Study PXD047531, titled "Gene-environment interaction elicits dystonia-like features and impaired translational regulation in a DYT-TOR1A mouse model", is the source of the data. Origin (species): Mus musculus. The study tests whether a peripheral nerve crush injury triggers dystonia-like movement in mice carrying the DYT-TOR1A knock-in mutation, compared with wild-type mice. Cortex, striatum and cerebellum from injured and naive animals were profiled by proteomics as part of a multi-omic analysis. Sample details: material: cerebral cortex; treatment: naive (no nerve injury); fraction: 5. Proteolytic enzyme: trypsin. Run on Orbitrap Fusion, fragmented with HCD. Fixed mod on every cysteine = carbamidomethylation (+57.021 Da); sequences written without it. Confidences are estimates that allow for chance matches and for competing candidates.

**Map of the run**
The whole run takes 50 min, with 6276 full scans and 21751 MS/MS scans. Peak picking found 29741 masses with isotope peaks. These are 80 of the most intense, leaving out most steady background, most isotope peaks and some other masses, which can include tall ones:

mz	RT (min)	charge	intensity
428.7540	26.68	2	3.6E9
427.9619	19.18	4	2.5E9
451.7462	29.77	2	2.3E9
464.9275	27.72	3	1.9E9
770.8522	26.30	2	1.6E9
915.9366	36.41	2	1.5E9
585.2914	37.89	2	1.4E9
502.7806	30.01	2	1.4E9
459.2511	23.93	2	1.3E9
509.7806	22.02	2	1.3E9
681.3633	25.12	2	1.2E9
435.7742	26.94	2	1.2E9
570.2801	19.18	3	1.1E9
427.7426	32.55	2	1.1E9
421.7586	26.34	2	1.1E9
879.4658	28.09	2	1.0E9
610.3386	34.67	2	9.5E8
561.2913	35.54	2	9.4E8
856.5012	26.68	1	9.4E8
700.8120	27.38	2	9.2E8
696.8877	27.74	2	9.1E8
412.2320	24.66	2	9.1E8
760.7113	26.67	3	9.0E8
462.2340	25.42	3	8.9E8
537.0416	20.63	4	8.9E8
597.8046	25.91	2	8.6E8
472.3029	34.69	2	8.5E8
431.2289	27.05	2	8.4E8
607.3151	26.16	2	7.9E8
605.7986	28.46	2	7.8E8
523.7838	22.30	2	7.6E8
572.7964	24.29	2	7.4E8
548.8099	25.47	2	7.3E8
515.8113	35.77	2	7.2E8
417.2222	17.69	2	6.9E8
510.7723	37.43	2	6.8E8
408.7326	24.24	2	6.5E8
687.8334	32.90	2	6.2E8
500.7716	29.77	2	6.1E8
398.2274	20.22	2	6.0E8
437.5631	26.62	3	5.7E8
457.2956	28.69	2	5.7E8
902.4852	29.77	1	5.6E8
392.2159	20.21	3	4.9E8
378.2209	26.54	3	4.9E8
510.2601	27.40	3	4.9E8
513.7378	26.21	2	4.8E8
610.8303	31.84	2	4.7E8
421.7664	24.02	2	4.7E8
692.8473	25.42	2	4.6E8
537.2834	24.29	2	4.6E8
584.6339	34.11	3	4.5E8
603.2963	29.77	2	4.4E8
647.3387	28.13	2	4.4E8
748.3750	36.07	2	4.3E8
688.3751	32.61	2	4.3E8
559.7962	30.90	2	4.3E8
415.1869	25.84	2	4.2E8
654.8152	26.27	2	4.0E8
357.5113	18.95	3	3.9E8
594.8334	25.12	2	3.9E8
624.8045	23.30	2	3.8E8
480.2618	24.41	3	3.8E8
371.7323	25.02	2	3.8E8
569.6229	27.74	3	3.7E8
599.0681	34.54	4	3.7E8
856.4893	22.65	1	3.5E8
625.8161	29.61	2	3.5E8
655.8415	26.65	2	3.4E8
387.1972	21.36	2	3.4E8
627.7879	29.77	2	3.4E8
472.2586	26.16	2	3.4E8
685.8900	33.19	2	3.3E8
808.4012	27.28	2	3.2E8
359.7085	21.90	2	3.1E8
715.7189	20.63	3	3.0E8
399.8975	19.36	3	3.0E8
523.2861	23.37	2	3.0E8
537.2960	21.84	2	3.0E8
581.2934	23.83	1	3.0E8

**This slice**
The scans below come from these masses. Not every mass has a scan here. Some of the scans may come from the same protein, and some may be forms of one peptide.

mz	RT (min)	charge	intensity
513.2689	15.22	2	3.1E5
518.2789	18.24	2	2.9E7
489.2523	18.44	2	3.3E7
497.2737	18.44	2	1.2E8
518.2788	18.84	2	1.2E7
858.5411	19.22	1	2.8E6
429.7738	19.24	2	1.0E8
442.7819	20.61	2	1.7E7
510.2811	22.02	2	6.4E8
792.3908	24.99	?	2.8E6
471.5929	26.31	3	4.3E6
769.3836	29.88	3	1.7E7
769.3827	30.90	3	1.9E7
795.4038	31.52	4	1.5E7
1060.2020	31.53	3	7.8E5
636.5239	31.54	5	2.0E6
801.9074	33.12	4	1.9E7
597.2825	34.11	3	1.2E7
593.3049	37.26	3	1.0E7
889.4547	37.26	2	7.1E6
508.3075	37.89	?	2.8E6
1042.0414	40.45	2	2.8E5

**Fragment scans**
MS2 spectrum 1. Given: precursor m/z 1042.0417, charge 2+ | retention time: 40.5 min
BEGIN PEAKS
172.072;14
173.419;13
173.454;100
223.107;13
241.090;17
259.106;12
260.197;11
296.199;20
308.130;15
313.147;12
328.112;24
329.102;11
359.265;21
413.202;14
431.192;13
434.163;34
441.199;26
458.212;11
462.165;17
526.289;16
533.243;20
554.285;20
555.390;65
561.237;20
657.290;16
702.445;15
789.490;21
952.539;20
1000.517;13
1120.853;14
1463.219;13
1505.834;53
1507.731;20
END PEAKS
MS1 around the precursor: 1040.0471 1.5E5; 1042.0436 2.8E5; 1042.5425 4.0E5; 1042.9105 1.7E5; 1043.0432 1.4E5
Match: GNSYGVPDDLLYSFPVVIK, 99%
Assigned peaks:
ion	m/z
b2	172.072
b3-H2O	241.090
b3	259.106
y2	260.197
PVV internal	296.199
PDD internal	328.112
y3	359.265
PDDL internal	441.199
b5-NH3	462.165
PDDLL internal	554.285
y5	555.390
b6-NH3	561.237
b7-H2O	657.290
y6	702.445
y7	789.490
y8	952.539
y13	1505.834

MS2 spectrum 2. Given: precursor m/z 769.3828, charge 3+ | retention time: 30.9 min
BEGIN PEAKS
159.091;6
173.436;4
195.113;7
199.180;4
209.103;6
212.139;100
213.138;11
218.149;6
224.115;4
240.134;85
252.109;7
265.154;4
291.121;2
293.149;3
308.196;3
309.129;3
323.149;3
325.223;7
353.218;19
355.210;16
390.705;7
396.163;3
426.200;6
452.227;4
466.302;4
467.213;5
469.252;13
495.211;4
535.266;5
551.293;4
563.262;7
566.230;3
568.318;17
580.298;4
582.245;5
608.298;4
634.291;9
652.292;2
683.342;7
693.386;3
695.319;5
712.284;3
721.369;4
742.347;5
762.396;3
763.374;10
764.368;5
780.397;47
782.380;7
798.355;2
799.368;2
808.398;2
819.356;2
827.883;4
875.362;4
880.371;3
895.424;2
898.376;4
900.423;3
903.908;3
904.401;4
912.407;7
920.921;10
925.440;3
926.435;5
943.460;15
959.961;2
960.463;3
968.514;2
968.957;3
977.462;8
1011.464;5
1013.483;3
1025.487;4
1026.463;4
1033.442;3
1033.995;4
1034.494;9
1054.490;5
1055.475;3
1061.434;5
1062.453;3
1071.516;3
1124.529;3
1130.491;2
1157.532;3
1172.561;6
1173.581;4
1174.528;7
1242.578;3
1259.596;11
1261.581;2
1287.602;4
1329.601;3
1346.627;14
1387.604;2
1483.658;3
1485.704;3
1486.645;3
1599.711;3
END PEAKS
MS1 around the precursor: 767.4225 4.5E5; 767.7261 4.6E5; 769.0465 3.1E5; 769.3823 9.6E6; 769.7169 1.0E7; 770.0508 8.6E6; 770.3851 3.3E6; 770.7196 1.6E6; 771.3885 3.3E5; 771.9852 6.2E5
Match: (+26.02)-NVIIWGNHSSTQYPDVNHAK, 90%
Assigned peaks:
ion	m/z
imm(W)	159.091
HA internal	209.103
a2	212.139
y2	218.149
NH-CO internal	224.115
b2	240.134
NH internal	252.109
GNH internal	309.129
a3	325.223
b3	353.218
y3	355.210
y7^2+	390.705
GNHS internal	396.163
PDVN internal	426.200
y4-NH3	452.227
b4	466.302
y4	469.252
WGNH internal	495.211
y5-NH3	551.293
y5	568.318
PDVNHA internal	634.291
y6	683.342
y13^2+	742.347
y7-H2O	762.396
p-H2O^3+	763.374
y7	780.397
y14^2+	799.368
y15-NH3^2+	819.356
y15^2+	827.883
y16-NH3^2+	912.407
y16^2+	920.921
y8-H2O	925.440
y8-NH3	926.435
y8	943.460
y17-NH3^2+	968.957
y17^2+	977.462
y18-NH3^2+	1025.487
y18^2+	1033.995
y18^2+ isotope	1034.494
y9-NH3	1054.490
y9	1071.516
y10	1172.561
y11-NH3	1242.578
y11	1259.596
y12-NH3	1329.601
y12	1346.627

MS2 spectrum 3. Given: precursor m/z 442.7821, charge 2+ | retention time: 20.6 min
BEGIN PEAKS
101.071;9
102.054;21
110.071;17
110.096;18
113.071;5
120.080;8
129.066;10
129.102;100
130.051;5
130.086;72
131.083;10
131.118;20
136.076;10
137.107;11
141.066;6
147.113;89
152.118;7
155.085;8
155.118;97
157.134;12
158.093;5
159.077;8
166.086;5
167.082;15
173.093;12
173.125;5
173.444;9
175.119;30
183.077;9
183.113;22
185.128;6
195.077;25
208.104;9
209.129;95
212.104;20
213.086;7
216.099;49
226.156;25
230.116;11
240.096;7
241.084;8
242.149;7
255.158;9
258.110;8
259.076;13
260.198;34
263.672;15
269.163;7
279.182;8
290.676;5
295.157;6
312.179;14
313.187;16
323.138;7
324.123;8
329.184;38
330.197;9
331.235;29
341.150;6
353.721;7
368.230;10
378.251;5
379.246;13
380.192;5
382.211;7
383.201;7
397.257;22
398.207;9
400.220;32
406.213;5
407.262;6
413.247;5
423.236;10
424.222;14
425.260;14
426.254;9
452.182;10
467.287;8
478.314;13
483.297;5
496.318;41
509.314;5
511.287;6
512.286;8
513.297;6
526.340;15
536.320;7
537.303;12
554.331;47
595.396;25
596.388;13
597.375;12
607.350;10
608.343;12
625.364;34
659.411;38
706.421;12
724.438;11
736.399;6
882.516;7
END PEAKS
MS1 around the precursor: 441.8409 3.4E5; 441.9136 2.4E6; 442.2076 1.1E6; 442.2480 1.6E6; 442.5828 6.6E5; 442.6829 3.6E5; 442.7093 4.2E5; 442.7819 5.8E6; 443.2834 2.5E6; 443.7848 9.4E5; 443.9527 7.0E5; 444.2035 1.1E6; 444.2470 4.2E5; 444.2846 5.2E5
Match: (+26.02)-AKSQIALK, 90%
Assigned peaks:
ion	m/z
imm(Q)	101.071
y1-H2O	129.102
y1-NH3	130.086
y1	147.113
b2-NH3	209.129
b2	226.156
y2	260.198
b3	313.187
SQI internal	329.184
y3	331.235
SQIA internal	400.220
b4-H2O	423.236
b4-NH3	424.222
a5	526.340
b5-H2O	536.320
b5-NH3	537.303
b5	554.331
a6	597.375
b6-H2O	607.350
b6-NH3	608.343
b6	625.364
y6	659.411

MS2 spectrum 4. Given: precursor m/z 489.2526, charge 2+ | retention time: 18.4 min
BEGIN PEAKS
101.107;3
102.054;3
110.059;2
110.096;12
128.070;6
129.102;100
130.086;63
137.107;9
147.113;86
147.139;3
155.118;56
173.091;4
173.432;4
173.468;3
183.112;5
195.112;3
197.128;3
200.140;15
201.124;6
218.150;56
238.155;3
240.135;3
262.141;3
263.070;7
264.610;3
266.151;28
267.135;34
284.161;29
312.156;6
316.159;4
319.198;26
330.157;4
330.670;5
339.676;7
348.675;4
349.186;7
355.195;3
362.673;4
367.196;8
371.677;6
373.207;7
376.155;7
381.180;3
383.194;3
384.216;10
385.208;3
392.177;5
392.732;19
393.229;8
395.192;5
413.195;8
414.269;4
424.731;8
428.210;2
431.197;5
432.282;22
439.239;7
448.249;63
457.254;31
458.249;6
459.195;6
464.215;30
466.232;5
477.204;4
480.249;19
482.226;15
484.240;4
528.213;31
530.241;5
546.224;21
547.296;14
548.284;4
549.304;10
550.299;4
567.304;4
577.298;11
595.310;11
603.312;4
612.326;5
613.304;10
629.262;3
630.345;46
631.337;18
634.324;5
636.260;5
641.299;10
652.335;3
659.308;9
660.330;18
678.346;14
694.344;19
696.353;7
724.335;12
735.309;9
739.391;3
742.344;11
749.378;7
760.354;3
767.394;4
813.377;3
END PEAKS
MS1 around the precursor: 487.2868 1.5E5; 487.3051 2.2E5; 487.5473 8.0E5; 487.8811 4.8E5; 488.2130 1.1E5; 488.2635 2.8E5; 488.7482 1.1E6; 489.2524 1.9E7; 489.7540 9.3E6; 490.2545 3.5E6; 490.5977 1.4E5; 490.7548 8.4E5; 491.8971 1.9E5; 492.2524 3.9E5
Match: (+42.01)-EKMDLTAK, 95%
Assigned peaks:
ion	m/z
imm(K)	101.107
imm(E)	102.054
y1-H2O	129.102
y1-NH3	130.086
y1	147.113
y2-H2O	200.140
y2-NH3	201.124
y2	218.150
b4-H2O^2+	264.610
y3	319.198
b5^2+	330.157
y6-H2O^2+	330.670
y6^2+	339.676
b6-H2O^2+	371.677
y4-H2O	414.269
b3	431.197
y4	432.282
p-H2O^2+	480.249
b4-H2O	528.213
b4	546.224
b5-H2O	641.299
b5	659.308
y6	678.346
b6-H2O	742.344
b6	760.354
b7-H2O	813.377

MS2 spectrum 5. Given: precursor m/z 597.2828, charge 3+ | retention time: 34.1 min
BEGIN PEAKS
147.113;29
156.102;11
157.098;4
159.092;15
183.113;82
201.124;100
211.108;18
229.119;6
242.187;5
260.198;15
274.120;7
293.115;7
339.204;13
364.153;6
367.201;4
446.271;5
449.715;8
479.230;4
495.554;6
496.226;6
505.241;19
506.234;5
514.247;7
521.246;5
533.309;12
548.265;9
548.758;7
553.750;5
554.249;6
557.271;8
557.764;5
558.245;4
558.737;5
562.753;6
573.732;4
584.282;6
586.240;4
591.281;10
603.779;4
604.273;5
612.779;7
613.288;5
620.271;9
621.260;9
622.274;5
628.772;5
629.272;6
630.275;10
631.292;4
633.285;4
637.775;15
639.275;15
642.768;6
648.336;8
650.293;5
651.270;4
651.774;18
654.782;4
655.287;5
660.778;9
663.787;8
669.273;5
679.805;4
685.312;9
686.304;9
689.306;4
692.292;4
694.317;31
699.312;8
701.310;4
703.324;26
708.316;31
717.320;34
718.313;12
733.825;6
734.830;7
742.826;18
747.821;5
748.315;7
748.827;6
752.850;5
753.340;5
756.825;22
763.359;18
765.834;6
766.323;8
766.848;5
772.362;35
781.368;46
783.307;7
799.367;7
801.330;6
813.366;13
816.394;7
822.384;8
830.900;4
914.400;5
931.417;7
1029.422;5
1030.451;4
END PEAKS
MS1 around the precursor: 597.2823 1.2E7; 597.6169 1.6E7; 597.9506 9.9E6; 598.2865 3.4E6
Match: EVGVYEALKDDSWLK + a calcium ion in place of two protons (+37.947 Da) (site open), 90%
Assigned peaks:
ion	m/z
y1	147.113
VG internal	157.098
imm(W)	159.092
a2	201.124
b2-H2O	211.108
b2	229.119
y2-H2O	242.187
y2	260.198
SW internal	274.120
b4-H2O	367.201
y3	446.271
b9-H2O^2+	505.241
b9^2+	514.247
y13^3+	521.246
y4	533.309
b5	548.265
b10-H2O^2+	562.753
p-H2O^3+	591.281
y10-H2O^2+	612.779
b11-H2O^2+	620.271
b11^2+	629.272
y5	648.336
b12-H2O^2+	663.787
y11-H2O^2+	694.317
y11^2+	703.324
y12^2+	752.850
b13-H2O^2+	756.825
y6	763.359
b13^2+	765.834
y13-H2O^2+	772.362
y13^2+	781.368
b14-H2O^2+	813.366
y14-NH3^2+	822.384
y14^2+	830.900

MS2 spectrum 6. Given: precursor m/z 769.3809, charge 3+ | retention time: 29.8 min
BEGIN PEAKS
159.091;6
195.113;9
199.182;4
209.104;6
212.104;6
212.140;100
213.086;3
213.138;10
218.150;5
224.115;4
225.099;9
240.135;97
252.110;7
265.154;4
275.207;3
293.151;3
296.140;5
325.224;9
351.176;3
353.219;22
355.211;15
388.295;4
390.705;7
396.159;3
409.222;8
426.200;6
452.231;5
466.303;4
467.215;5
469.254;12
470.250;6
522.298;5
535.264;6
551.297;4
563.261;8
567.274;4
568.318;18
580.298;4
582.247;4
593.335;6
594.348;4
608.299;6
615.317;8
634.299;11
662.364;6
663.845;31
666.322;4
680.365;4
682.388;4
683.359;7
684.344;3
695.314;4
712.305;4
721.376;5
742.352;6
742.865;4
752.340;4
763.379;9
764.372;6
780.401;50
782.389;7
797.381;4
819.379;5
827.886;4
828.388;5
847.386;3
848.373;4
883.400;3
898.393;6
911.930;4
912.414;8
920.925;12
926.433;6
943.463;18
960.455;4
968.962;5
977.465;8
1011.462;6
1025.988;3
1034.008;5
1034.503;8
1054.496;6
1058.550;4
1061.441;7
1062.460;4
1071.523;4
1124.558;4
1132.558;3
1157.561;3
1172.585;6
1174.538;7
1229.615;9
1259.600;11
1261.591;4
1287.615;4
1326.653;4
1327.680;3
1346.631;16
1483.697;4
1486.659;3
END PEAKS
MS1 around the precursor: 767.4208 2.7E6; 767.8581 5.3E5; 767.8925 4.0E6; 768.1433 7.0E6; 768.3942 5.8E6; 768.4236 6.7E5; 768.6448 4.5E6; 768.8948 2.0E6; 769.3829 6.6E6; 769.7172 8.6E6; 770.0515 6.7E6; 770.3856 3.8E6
The same precursor as scan 2. Shared peaks include that scan's y10, y11, y12, y13^2+, y15^2+, y16^2+, y17^2+ and y18^2+.
Match: (+26.02)-NVIIWGNHSSTQYPDVNHAK, 90%
Assigned peaks:
ion	m/z
imm(W)	159.091
HA internal	209.104
a2	212.140
PD internal	213.086
y2	218.150
NH-CO internal	224.115
HS internal	225.099
b2	240.135
NH internal	252.110
a3	325.224
VNH internal	351.176
b3	353.219
y3	355.211
y7^2+	390.705
PDVN internal	426.200
y4-NH3	452.231
b4	466.303
y4	469.254
y5-NH3	551.297
PDVNH internal	563.261
y5	568.318
PDVNHA internal	634.299
y6-NH3	666.322
y13^2+	742.352
p-H2O^3+	763.379
y7	780.401
y15-NH3^2+	819.379
y15^2+	827.886
y15^2+ isotope	828.388
y16-H2O^2+	911.930
y16-NH3^2+	912.414
y16^2+	920.925
y8-NH3	926.433
y8	943.463
y17-NH3^2+	968.962
y17^2+	977.465
y18^2+	1034.008
y18^2+ isotope	1034.503
y9-NH3	1054.496
y9	1071.523
y10	1172.585
y11	1259.600
y12	1346.631
y13	1483.697

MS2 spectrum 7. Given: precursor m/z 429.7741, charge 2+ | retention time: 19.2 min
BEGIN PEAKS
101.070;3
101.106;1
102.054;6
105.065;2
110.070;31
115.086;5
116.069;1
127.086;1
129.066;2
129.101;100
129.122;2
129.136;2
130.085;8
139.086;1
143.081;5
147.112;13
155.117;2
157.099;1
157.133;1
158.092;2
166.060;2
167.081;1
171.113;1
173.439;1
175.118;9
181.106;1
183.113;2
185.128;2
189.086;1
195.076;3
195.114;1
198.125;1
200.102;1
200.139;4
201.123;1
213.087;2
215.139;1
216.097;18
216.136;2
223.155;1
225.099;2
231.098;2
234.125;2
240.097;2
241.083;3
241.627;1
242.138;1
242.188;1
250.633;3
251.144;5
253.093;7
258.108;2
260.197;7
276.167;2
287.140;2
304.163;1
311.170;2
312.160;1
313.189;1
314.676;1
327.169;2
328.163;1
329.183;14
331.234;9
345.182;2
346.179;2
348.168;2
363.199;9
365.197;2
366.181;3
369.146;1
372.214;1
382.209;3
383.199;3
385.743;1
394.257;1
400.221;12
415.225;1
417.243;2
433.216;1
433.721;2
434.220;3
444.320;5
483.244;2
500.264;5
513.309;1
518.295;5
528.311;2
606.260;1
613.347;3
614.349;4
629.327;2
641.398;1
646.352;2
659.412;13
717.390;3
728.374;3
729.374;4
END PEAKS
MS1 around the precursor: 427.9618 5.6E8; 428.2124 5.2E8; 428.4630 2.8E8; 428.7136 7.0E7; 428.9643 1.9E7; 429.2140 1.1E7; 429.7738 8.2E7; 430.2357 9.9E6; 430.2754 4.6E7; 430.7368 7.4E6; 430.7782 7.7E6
Compared with scan 3, this peptide measures about 26.02 Da lighter. Shared peaks include scan 3's y1, y2, y3 and y6. Moved by the same mass: scan 3's b2 to 200.139, b5 to 528.311.
Match: AKSQIALK, 99%
Assigned peaks:
ion	m/z
imm(Q)	101.070
imm(K)	101.106
y1-H2O	129.101
y1-NH3	130.085
y1	147.112
b2-NH3	183.113
b2	200.139
y2-H2O	242.188
y2	260.197
y3	331.234
y7-NH3^2+	385.743
y7^2+	394.257
b4	415.225
y4	444.320
b5	528.311
y6-H2O	641.398
y6	659.412

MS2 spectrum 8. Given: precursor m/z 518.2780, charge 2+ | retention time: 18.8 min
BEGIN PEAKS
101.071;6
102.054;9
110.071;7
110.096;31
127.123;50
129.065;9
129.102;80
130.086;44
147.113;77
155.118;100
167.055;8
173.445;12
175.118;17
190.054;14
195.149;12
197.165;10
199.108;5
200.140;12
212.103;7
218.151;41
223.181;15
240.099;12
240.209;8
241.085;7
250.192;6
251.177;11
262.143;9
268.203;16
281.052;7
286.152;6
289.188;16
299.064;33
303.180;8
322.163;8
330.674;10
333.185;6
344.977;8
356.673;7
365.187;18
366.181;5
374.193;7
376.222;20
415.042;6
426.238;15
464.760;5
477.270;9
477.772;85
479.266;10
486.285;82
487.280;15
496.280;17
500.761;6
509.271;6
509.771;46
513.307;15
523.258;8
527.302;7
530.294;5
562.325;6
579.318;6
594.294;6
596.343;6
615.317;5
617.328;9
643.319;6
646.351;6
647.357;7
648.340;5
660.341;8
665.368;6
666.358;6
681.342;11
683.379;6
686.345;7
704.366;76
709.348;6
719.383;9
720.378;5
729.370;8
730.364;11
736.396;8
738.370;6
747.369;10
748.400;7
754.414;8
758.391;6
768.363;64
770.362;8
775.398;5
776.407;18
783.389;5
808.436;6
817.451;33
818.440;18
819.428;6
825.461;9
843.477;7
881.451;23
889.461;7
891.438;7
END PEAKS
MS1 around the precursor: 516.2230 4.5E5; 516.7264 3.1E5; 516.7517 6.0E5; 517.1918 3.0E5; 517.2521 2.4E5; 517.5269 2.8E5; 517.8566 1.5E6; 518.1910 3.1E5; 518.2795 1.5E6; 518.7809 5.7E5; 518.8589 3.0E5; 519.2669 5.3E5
Match: (+26.02)-KLSSAM(+15.99)SAAK, 90%
Assigned peaks:
ion	m/z
a1	127.123
y1-H2O	129.102
y1-NH3	130.086
y1	147.113
b1	155.118
y2-H2O	200.140
y2	218.151
a2	240.209
b2-H2O	250.192
b2-NH3	251.177
b2	268.203
y3	289.188
b6-NH3^2+	322.163
b6^2+	330.674
b7-H2O^2+	365.187
b7^2+	374.193
y4	376.222
p-CH4SO^2+	486.285
b5-NH3	496.280
p-H2O^2+	509.271
p-NH3^2+	509.771
b5	513.307
y5	523.258
y6-CH4SO	530.294
y6	594.294
b6-CH4SO	596.343
y7-CH4SO	617.328
b6-NH3	643.319
b6	660.341
b7-CH4SO	683.379
a7	719.383
b7-H2O	729.370
b7	747.369
b8-CH4SO	754.414
y8	768.363
y9	881.451
b9	889.461

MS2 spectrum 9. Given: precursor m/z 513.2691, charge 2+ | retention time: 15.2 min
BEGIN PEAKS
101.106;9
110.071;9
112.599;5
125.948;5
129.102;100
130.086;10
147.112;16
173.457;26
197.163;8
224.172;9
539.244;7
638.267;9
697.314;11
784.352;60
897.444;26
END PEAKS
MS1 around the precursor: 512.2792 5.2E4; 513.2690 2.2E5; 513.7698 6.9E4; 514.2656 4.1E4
Match: KLSSAM(+31.99)SAAK, 80% or something unlisted, 20%
Assigned peaks:
ion	m/z
a1	101.106
y1-H2O	129.102
y1-NH3	130.086
y1	147.112
b2-H2O	224.172
y5	539.244
y7	697.314
y8	784.352
y9	897.444

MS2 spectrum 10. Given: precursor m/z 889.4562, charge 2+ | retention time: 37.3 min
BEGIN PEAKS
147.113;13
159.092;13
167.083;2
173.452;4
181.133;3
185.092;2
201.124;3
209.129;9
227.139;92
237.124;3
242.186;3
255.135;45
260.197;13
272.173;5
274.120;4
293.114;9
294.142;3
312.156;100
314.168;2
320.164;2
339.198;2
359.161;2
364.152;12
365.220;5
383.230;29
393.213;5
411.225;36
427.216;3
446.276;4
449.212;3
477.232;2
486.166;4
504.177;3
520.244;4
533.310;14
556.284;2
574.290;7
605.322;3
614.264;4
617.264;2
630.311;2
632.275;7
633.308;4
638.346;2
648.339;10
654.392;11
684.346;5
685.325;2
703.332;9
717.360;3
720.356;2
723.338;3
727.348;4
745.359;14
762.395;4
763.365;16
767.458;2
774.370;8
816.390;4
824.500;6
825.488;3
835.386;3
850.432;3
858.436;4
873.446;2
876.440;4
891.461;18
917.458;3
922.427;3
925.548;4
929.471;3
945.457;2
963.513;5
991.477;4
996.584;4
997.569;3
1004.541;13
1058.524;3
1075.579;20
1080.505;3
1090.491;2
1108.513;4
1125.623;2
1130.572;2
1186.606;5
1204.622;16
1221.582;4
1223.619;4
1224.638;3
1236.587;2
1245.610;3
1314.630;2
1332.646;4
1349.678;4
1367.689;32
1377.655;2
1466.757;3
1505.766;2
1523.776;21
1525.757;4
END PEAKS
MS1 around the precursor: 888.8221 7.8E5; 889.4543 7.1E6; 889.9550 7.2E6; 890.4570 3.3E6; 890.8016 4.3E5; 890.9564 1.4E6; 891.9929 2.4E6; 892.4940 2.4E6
Relative to scan 5, this peptide measures about 11.93 Da lighter. Shared peaks include scan 5's y1, y2, y3, y4, y5 and y6.
Match: (+26.02)-EVGVYEALKDDSWLK, 90%
Assigned peaks:
ion	m/z
y1	147.113
imm(W)	159.092
a2	227.139
b2-H2O	237.124
y2-H2O	242.186
b2	255.135
y2	260.197
SW internal	274.120
YE internal	293.114
b3-H2O	294.142
b3	312.156
GVY internal	320.164
YEA internal	364.152
a4	383.230
b4-H2O	393.213
b4	411.225
y3	446.276
DDSW internal	504.177
y4	533.310
b5-H2O	556.284
b5	574.290
y5	648.339
y11^2+	684.346
b6-H2O	685.325
b6	703.332
y6-H2O	745.359
y13^2+	762.395
y6	763.365
b7	774.370
y7-H2O	873.446
y7	891.461
y8	1004.541
y9	1075.579
b10	1130.572
y10-H2O	1186.606
y10	1204.622
b11	1245.610
b12-H2O	1314.630
b12	1332.646
y11-H2O	1349.678
y11	1367.689
y12	1466.757
y13-H2O	1505.766
y13	1523.776

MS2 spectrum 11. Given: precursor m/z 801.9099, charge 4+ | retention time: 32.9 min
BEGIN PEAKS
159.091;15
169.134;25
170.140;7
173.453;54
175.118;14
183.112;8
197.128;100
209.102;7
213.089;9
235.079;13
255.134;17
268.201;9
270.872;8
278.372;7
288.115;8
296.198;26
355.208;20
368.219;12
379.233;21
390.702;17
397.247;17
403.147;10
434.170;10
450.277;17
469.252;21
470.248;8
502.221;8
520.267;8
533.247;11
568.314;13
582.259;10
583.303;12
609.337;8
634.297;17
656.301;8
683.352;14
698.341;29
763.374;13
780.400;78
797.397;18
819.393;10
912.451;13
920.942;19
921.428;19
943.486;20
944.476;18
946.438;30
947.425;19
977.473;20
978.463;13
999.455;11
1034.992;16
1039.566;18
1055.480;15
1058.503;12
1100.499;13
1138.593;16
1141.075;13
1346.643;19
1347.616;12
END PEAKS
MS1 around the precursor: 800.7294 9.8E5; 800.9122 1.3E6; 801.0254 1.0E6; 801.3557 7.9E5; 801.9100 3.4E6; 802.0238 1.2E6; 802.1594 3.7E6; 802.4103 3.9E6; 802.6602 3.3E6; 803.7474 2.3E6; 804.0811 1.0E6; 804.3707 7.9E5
Against scan 2, this peptide measures about 898.48 Da heavier. The peaks in common include scan 2's y3, y4, y5, y6, y7, y7^2+, y12 and y17^2+. Shifted by that mass: that scan's b2 to 1138.593 (b11 here).
Match: (+26.02)-LGVTADDVKNVIIWGNHSSTQYPDVNHAK, 90%
Assigned peaks:
ion	m/z
imm(W)	159.091
a2	169.134
a2 isotope	170.140
b2	197.128
HA internal	209.102
PD internal	213.089
a3	268.201
b3	296.198
y3	355.208
b4-H2O	379.233
y7^2+	390.702
b4	397.247
TADD internal	403.147
b5-H2O	450.277
y4	469.252
b10^2+	520.267
y14^3+	533.247
y5	568.314
b6	583.303
PDVNHA internal	634.297
y6	683.352
b7	698.341
y7-NH3	763.374
y7	780.400
b8	797.397
y17^2+	977.473
b11	1138.593
y12	1346.643

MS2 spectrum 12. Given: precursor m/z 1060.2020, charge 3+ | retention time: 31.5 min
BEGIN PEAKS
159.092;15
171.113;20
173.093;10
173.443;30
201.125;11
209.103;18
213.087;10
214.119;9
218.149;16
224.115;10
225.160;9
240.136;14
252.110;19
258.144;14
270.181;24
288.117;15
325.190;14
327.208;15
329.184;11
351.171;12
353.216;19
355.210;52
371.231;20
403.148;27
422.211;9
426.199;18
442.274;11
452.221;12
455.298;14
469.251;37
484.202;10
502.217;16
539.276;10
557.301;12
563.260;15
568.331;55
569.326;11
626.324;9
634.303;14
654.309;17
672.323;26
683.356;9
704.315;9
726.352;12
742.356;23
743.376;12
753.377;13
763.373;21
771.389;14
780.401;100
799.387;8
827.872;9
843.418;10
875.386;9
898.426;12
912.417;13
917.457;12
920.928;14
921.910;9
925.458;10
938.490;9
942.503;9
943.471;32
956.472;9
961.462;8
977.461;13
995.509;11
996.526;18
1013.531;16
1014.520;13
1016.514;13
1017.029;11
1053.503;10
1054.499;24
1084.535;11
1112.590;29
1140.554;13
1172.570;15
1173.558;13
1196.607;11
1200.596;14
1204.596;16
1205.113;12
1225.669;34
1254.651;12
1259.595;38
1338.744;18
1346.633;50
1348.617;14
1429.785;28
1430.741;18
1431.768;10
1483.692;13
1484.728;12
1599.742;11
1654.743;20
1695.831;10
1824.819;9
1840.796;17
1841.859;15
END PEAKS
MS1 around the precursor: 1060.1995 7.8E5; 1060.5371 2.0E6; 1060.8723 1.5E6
Against scan 11, this peptide measures about 26.03 Da lighter. Shared peaks include scan 11's y3, y4, y6, y7, y12 and y17^2+. Shifted by that mass: scan 11's b4 to 371.231, b7 to 672.323, b11 to 1112.590.
Match: LGVTADDVKNVIIWGNHSSTQYPDVNHAK, 99%
Assigned peaks:
ion	m/z
imm(W)	159.092
b2	171.113
TA internal	173.093
y2-NH3	201.125
HA internal	209.103
PD internal	213.087
NV internal	214.119
y2	218.149
NH-CO internal	224.115
GVT-H2O internal	240.136
NH internal	252.110
GVT internal	258.144
b3	270.181
TAD internal	288.117
GVTA internal	329.184
b4-H2O	353.216
y3	355.210
b4	371.231
TADD internal	403.148
PDVN internal	426.199
b5	442.274
y4-NH3	452.221
KNVI internal	455.298
y4	469.251
b6-H2O	539.276
b6	557.301
PDVNH internal	563.260
y5	568.331
b7-H2O	654.309
b7	672.323
y6	683.356
y13^2+	742.356
b8-H2O	753.377
y7-NH3	763.373
b8	771.389
y7	780.401
y14^2+	799.387
y15^2+	827.872
y16-NH3^2+	912.417
y16^2+	920.928
y8-H2O	925.458
y8	943.471
y17^2+	977.461
b10-H2O	995.509
b10	1013.531
y9-H2O	1053.503
y9-NH3	1054.499
b11	1112.590
y20^2+	1140.554
y10	1172.570
y21^2+	1204.596
b12	1225.669
y11	1259.595
b13	1338.744
y12	1346.633
y13	1483.692
y15	1654.743

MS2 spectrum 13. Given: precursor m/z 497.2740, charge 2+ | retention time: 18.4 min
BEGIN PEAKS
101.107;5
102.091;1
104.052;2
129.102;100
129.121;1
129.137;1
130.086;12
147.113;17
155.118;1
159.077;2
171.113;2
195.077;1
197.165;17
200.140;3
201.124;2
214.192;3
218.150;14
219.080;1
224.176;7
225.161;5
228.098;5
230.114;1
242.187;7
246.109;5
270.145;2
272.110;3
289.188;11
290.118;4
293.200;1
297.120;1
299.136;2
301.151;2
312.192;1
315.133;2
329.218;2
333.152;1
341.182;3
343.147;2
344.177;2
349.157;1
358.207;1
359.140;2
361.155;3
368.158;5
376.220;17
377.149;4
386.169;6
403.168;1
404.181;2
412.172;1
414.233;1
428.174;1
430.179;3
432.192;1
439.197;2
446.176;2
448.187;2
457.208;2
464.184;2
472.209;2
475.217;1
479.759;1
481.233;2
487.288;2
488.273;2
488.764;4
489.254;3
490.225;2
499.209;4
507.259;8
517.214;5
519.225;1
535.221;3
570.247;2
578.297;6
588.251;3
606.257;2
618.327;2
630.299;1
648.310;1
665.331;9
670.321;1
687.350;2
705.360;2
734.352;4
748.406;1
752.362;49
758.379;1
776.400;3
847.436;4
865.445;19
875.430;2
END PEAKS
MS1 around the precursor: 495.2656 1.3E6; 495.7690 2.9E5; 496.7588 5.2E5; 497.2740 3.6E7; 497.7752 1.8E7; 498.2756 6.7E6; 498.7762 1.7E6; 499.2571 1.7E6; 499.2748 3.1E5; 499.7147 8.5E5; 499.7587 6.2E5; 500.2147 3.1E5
Against scan 8, this peptide measures about 42.01 Da lighter. The peaks in common include scan 8's y1, y2, y3 and y4. Shifted by that mass: that scan's b6 to 618.327, b7 to 705.360, b9 to 847.436.
Match: KLSSAMSAAK, 99%
Assigned peaks:
ion	m/z
a1	101.107
imm(M)	104.052
y1-H2O	129.102
y1-NH3	130.086
y1	147.113
SA internal	159.077
y2-H2O	200.140
y2-NH3	201.124
a2	214.192
y2	218.150
MS internal	219.080
b2-H2O	224.176
b2-NH3	225.161
SSA-H2O internal	228.098
SAA internal	230.114
b2	242.187
SSA internal	246.109
y3	289.188
SAM internal	290.118
b6-NH3^2+	301.151
b3-NH3	312.192
b3	329.218
b7-H2O^2+	344.177
y4-H2O	358.207
AMSA internal	361.155
y4	376.220
SSAM internal	377.149
b5	487.288
p-H2O^2+	488.273
p-NH3^2+	488.764
y5-H2O	489.254
y5	507.259
y6	578.297
b6	618.327
y7-NH3	648.310
y7	665.331
b7-H2O	687.350
b7	705.360
y8-H2O	734.352
a8	748.406
y8	752.362
b8-H2O	758.379
b8	776.400
b9	847.436
y9	865.445

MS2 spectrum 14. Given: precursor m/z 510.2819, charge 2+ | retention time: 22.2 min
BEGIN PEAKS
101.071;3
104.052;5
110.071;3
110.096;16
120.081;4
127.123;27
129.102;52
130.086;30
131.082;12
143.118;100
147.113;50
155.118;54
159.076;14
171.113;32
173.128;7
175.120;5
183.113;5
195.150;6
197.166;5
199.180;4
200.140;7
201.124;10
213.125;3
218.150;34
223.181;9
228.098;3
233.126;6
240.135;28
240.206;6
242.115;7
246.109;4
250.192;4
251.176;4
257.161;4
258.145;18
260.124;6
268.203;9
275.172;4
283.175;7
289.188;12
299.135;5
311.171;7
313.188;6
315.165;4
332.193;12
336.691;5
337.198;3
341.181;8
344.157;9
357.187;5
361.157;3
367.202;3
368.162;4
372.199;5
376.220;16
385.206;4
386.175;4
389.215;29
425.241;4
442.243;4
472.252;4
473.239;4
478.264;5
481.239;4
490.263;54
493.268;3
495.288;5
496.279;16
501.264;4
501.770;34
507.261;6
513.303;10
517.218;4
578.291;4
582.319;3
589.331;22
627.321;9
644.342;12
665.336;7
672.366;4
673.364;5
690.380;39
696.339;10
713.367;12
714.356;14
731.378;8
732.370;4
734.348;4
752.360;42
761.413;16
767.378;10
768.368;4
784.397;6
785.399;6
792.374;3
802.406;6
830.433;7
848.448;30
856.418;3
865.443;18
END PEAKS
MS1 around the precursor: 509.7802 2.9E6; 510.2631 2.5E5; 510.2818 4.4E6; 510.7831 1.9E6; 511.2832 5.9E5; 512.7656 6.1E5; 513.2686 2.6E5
Compared with scan 8, this peptide measures about 15.99 Da lighter. The peaks in common include that scan's b1, b2, b5, y1, y2, y3 and y4. Moved by the same mass: that scan's b6 to 644.342, b7 to 731.378, y5 to 507.261, y6 to 578.291, y8 to 752.360.
Match: (+26.02)-KLSSAMSAAK, 90%
Assigned peaks:
ion	m/z
imm(M)	104.052
a1	127.123
y1-H2O	129.102
y1-NH3	130.086
SA-CO internal	131.082
y1	147.113
b1	155.118
SA internal	159.076
y2-H2O	200.140
y2-NH3	201.124
y2	218.150
SSA-H2O internal	228.098
a2	240.206
SSA internal	246.109
b2-H2O	250.192
b2-NH3	251.176
b2	268.203
y3	289.188
b7-H2O^2+	357.187
AMSA internal	361.157
y4	376.220
b4-NH3	425.241
b5-H2O	495.288
b5-NH3	496.279
p-NH3^2+	501.770
y5	507.261
b5	513.303
y6	578.291
b6-NH3	627.321
b6	644.342
y7	665.336
b7-H2O	713.367
b7-NH3	714.356
b7	731.378
y8-H2O	734.348
y8	752.360
b8-H2O	784.397
b8-H2O isotope	785.399
b8	802.406
b9-NH3	856.418
y9	865.443

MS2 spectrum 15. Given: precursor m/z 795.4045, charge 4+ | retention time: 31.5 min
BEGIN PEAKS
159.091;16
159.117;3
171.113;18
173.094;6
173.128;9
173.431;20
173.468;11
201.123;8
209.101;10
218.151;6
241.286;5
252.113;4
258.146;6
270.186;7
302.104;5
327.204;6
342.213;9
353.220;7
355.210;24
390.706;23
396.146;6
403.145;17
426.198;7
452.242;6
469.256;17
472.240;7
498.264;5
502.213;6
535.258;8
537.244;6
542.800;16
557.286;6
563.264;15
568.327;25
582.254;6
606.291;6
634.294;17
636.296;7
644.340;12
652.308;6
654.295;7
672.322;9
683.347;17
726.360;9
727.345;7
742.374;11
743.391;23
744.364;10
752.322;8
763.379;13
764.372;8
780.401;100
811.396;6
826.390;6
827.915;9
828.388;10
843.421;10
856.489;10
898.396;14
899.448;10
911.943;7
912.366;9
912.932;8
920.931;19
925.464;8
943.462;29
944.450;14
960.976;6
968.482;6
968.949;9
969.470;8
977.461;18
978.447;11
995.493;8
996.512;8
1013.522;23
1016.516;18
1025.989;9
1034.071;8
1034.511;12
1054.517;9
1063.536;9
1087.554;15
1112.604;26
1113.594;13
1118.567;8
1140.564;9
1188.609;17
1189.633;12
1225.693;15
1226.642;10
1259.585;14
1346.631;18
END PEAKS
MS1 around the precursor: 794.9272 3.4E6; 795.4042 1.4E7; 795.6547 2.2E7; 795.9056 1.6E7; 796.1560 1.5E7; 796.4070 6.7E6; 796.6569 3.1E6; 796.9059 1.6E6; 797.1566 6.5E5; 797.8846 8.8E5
The same neutral mass as scan 12, in a different charge state and at about the same time. Shared peaks include scan 12's y6, y7, y8, y11, y12, y16^2+, y17^2+ and y20^2+.
Match: LGVTADDVKNVIIWGNHSSTQYPDVNHAK, 99%
Assigned peaks:
ion	m/z
imm(W)	159.091
b2	171.113
TA internal	173.094
y2-NH3	201.123
y2	218.151
GVT internal	258.146
b3	270.186
NVI internal	327.204
VKN internal	342.213
b4-H2O	353.220
y3	355.210
y7^2+	390.706
TADD internal	403.145
PDVN internal	426.198
y4	469.256
y8^2+	472.240
b10-H2O^2+	498.264
b6	557.286
y5	568.327
PDVNHA internal	634.294
b7	672.322
y6	683.347
y7-NH3	763.379
y7	780.401
y16^2+	920.931
y8-H2O	925.464
y8	943.462
y17-NH3^2+	968.949
y17^2+	977.461
b19-NH3^2+	995.493
b10-NH3	996.512
b10	1013.522
b11	1112.604
b21^2+	1118.567
y20^2+	1140.564
b12	1225.693
y11	1259.585
y12	1346.631

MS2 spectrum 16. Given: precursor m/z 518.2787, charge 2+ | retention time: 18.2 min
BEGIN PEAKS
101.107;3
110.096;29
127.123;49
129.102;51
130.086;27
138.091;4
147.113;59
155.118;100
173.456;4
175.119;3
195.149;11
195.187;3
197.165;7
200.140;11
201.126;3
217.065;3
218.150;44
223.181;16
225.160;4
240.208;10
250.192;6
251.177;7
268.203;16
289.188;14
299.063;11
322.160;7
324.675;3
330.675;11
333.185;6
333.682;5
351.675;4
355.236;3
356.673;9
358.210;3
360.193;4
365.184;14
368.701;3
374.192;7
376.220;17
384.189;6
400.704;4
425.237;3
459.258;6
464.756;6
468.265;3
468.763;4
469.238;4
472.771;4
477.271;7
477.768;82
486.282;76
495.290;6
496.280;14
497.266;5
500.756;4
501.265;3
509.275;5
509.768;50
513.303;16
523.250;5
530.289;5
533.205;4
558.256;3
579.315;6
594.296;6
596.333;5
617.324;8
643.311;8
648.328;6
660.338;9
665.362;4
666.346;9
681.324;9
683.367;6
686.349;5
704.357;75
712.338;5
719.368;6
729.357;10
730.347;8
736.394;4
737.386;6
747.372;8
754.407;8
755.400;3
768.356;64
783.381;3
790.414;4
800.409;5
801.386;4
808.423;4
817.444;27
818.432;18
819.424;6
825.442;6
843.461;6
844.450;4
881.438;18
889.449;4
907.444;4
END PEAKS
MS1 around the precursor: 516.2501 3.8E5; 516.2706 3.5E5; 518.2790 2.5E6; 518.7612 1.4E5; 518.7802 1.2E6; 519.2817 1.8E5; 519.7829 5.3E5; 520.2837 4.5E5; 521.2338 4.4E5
The same precursor as scan 8. Shared peaks include scan 8's y1, y2, y3, y4, y5, y6, y8 and y9.
Match: (+26.02)-KLSSAM(+15.99)SAAK, 90%
Assigned peaks:
ion	m/z
imm(K)	101.107
a1	127.123
y1-H2O	129.102
y1-NH3	130.086
y1	147.113
b1	155.118
y2-H2O	200.140
y2-NH3	201.126
y2	218.150
a2	240.208
b2-H2O	250.192
b2-NH3	251.177
b2	268.203
y3	289.188
b6-NH3^2+	322.160
b6^2+	330.675
b3	355.236
y4-H2O	358.210
b7-H2O^2+	365.184
b7^2+	374.192
y4	376.220
b8-H2O^2+	400.704
b4-NH3	425.237
y5-CH4SO	459.258
p-CH4SO^2+	486.282
b5-H2O	495.290
b5-NH3	496.280
p-H2O^2+	509.275
p-NH3^2+	509.768
b5	513.303
y5	523.250
y6	594.296
y7-CH4SO	617.324
b6-NH3	643.311
b6	660.338
y7	681.324
y8-CH4SO	704.357
b7-H2O	729.357
b7-NH3	730.347
b7	747.372
b8-CH4SO	754.407
y8	768.356
b8-H2O	800.409
b8-NH3	801.386
y9-CH4SO	817.444
y9	881.438
b9	889.449

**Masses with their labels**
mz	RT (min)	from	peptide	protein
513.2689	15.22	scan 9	KLSSAM(+31.99)SAAK (uncertain)	Mdh1, if the peptide is right
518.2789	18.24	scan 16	(+26.02)-KLSSAM(+15.99)SAAK	Mdh1
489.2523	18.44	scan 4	(+42.01)-EKMDLTAK	Mdh1
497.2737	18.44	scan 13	KLSSAMSAAK	Mdh1
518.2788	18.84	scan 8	(+26.02)-KLSSAM(+15.99)SAAK	Mdh1
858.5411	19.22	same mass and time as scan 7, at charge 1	AKSQIALK	Mdh1
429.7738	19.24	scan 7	AKSQIALK	Mdh1
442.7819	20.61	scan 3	(+26.02)-AKSQIALK	Mdh1
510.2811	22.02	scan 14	(+26.02)-KLSSAMSAAK	Mdh1
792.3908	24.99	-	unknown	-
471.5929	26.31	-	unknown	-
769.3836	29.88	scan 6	(+26.02)-NVIIWGNHSSTQYPDVNHAK	Mdh1
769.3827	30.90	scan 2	(+26.02)-NVIIWGNHSSTQYPDVNHAK	Mdh1
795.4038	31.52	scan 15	LGVTADDVKNVIIWGNHSSTQYPDVNHAK	Mdh1
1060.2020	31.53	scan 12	LGVTADDVKNVIIWGNHSSTQYPDVNHAK	Mdh1
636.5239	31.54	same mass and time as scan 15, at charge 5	LGVTADDVKNVIIWGNHSSTQYPDVNHAK	Mdh1
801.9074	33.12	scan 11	(+26.02)-LGVTADDVKNVIIWGNHSSTQYPDVNHAK	Mdh1
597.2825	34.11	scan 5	EVGVYEALKDDSWLK + a calcium ion in place of two protons (+37.947 Da) (site open)	Mdh1
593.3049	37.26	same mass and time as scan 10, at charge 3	(+26.02)-EVGVYEALKDDSWLK	Mdh1
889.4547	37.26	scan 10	(+26.02)-EVGVYEALKDDSWLK	Mdh1
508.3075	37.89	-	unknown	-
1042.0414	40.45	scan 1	GNSYGVPDDLLYSFPVVIK	Mdh1

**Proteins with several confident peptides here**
- Scans 1, 2, 3, 4, 5, 6, 7, 8, 10, 11, 12, 13, 14, 15 and 16: 7 peptides of Malate dehydrogenase, cytoplasmic (Mdh1, P14152). These scans cover residues 163-199, 206-220, 239-248, 275-293 and 311-318 of its 334 residues. Scan 9 may belong here too.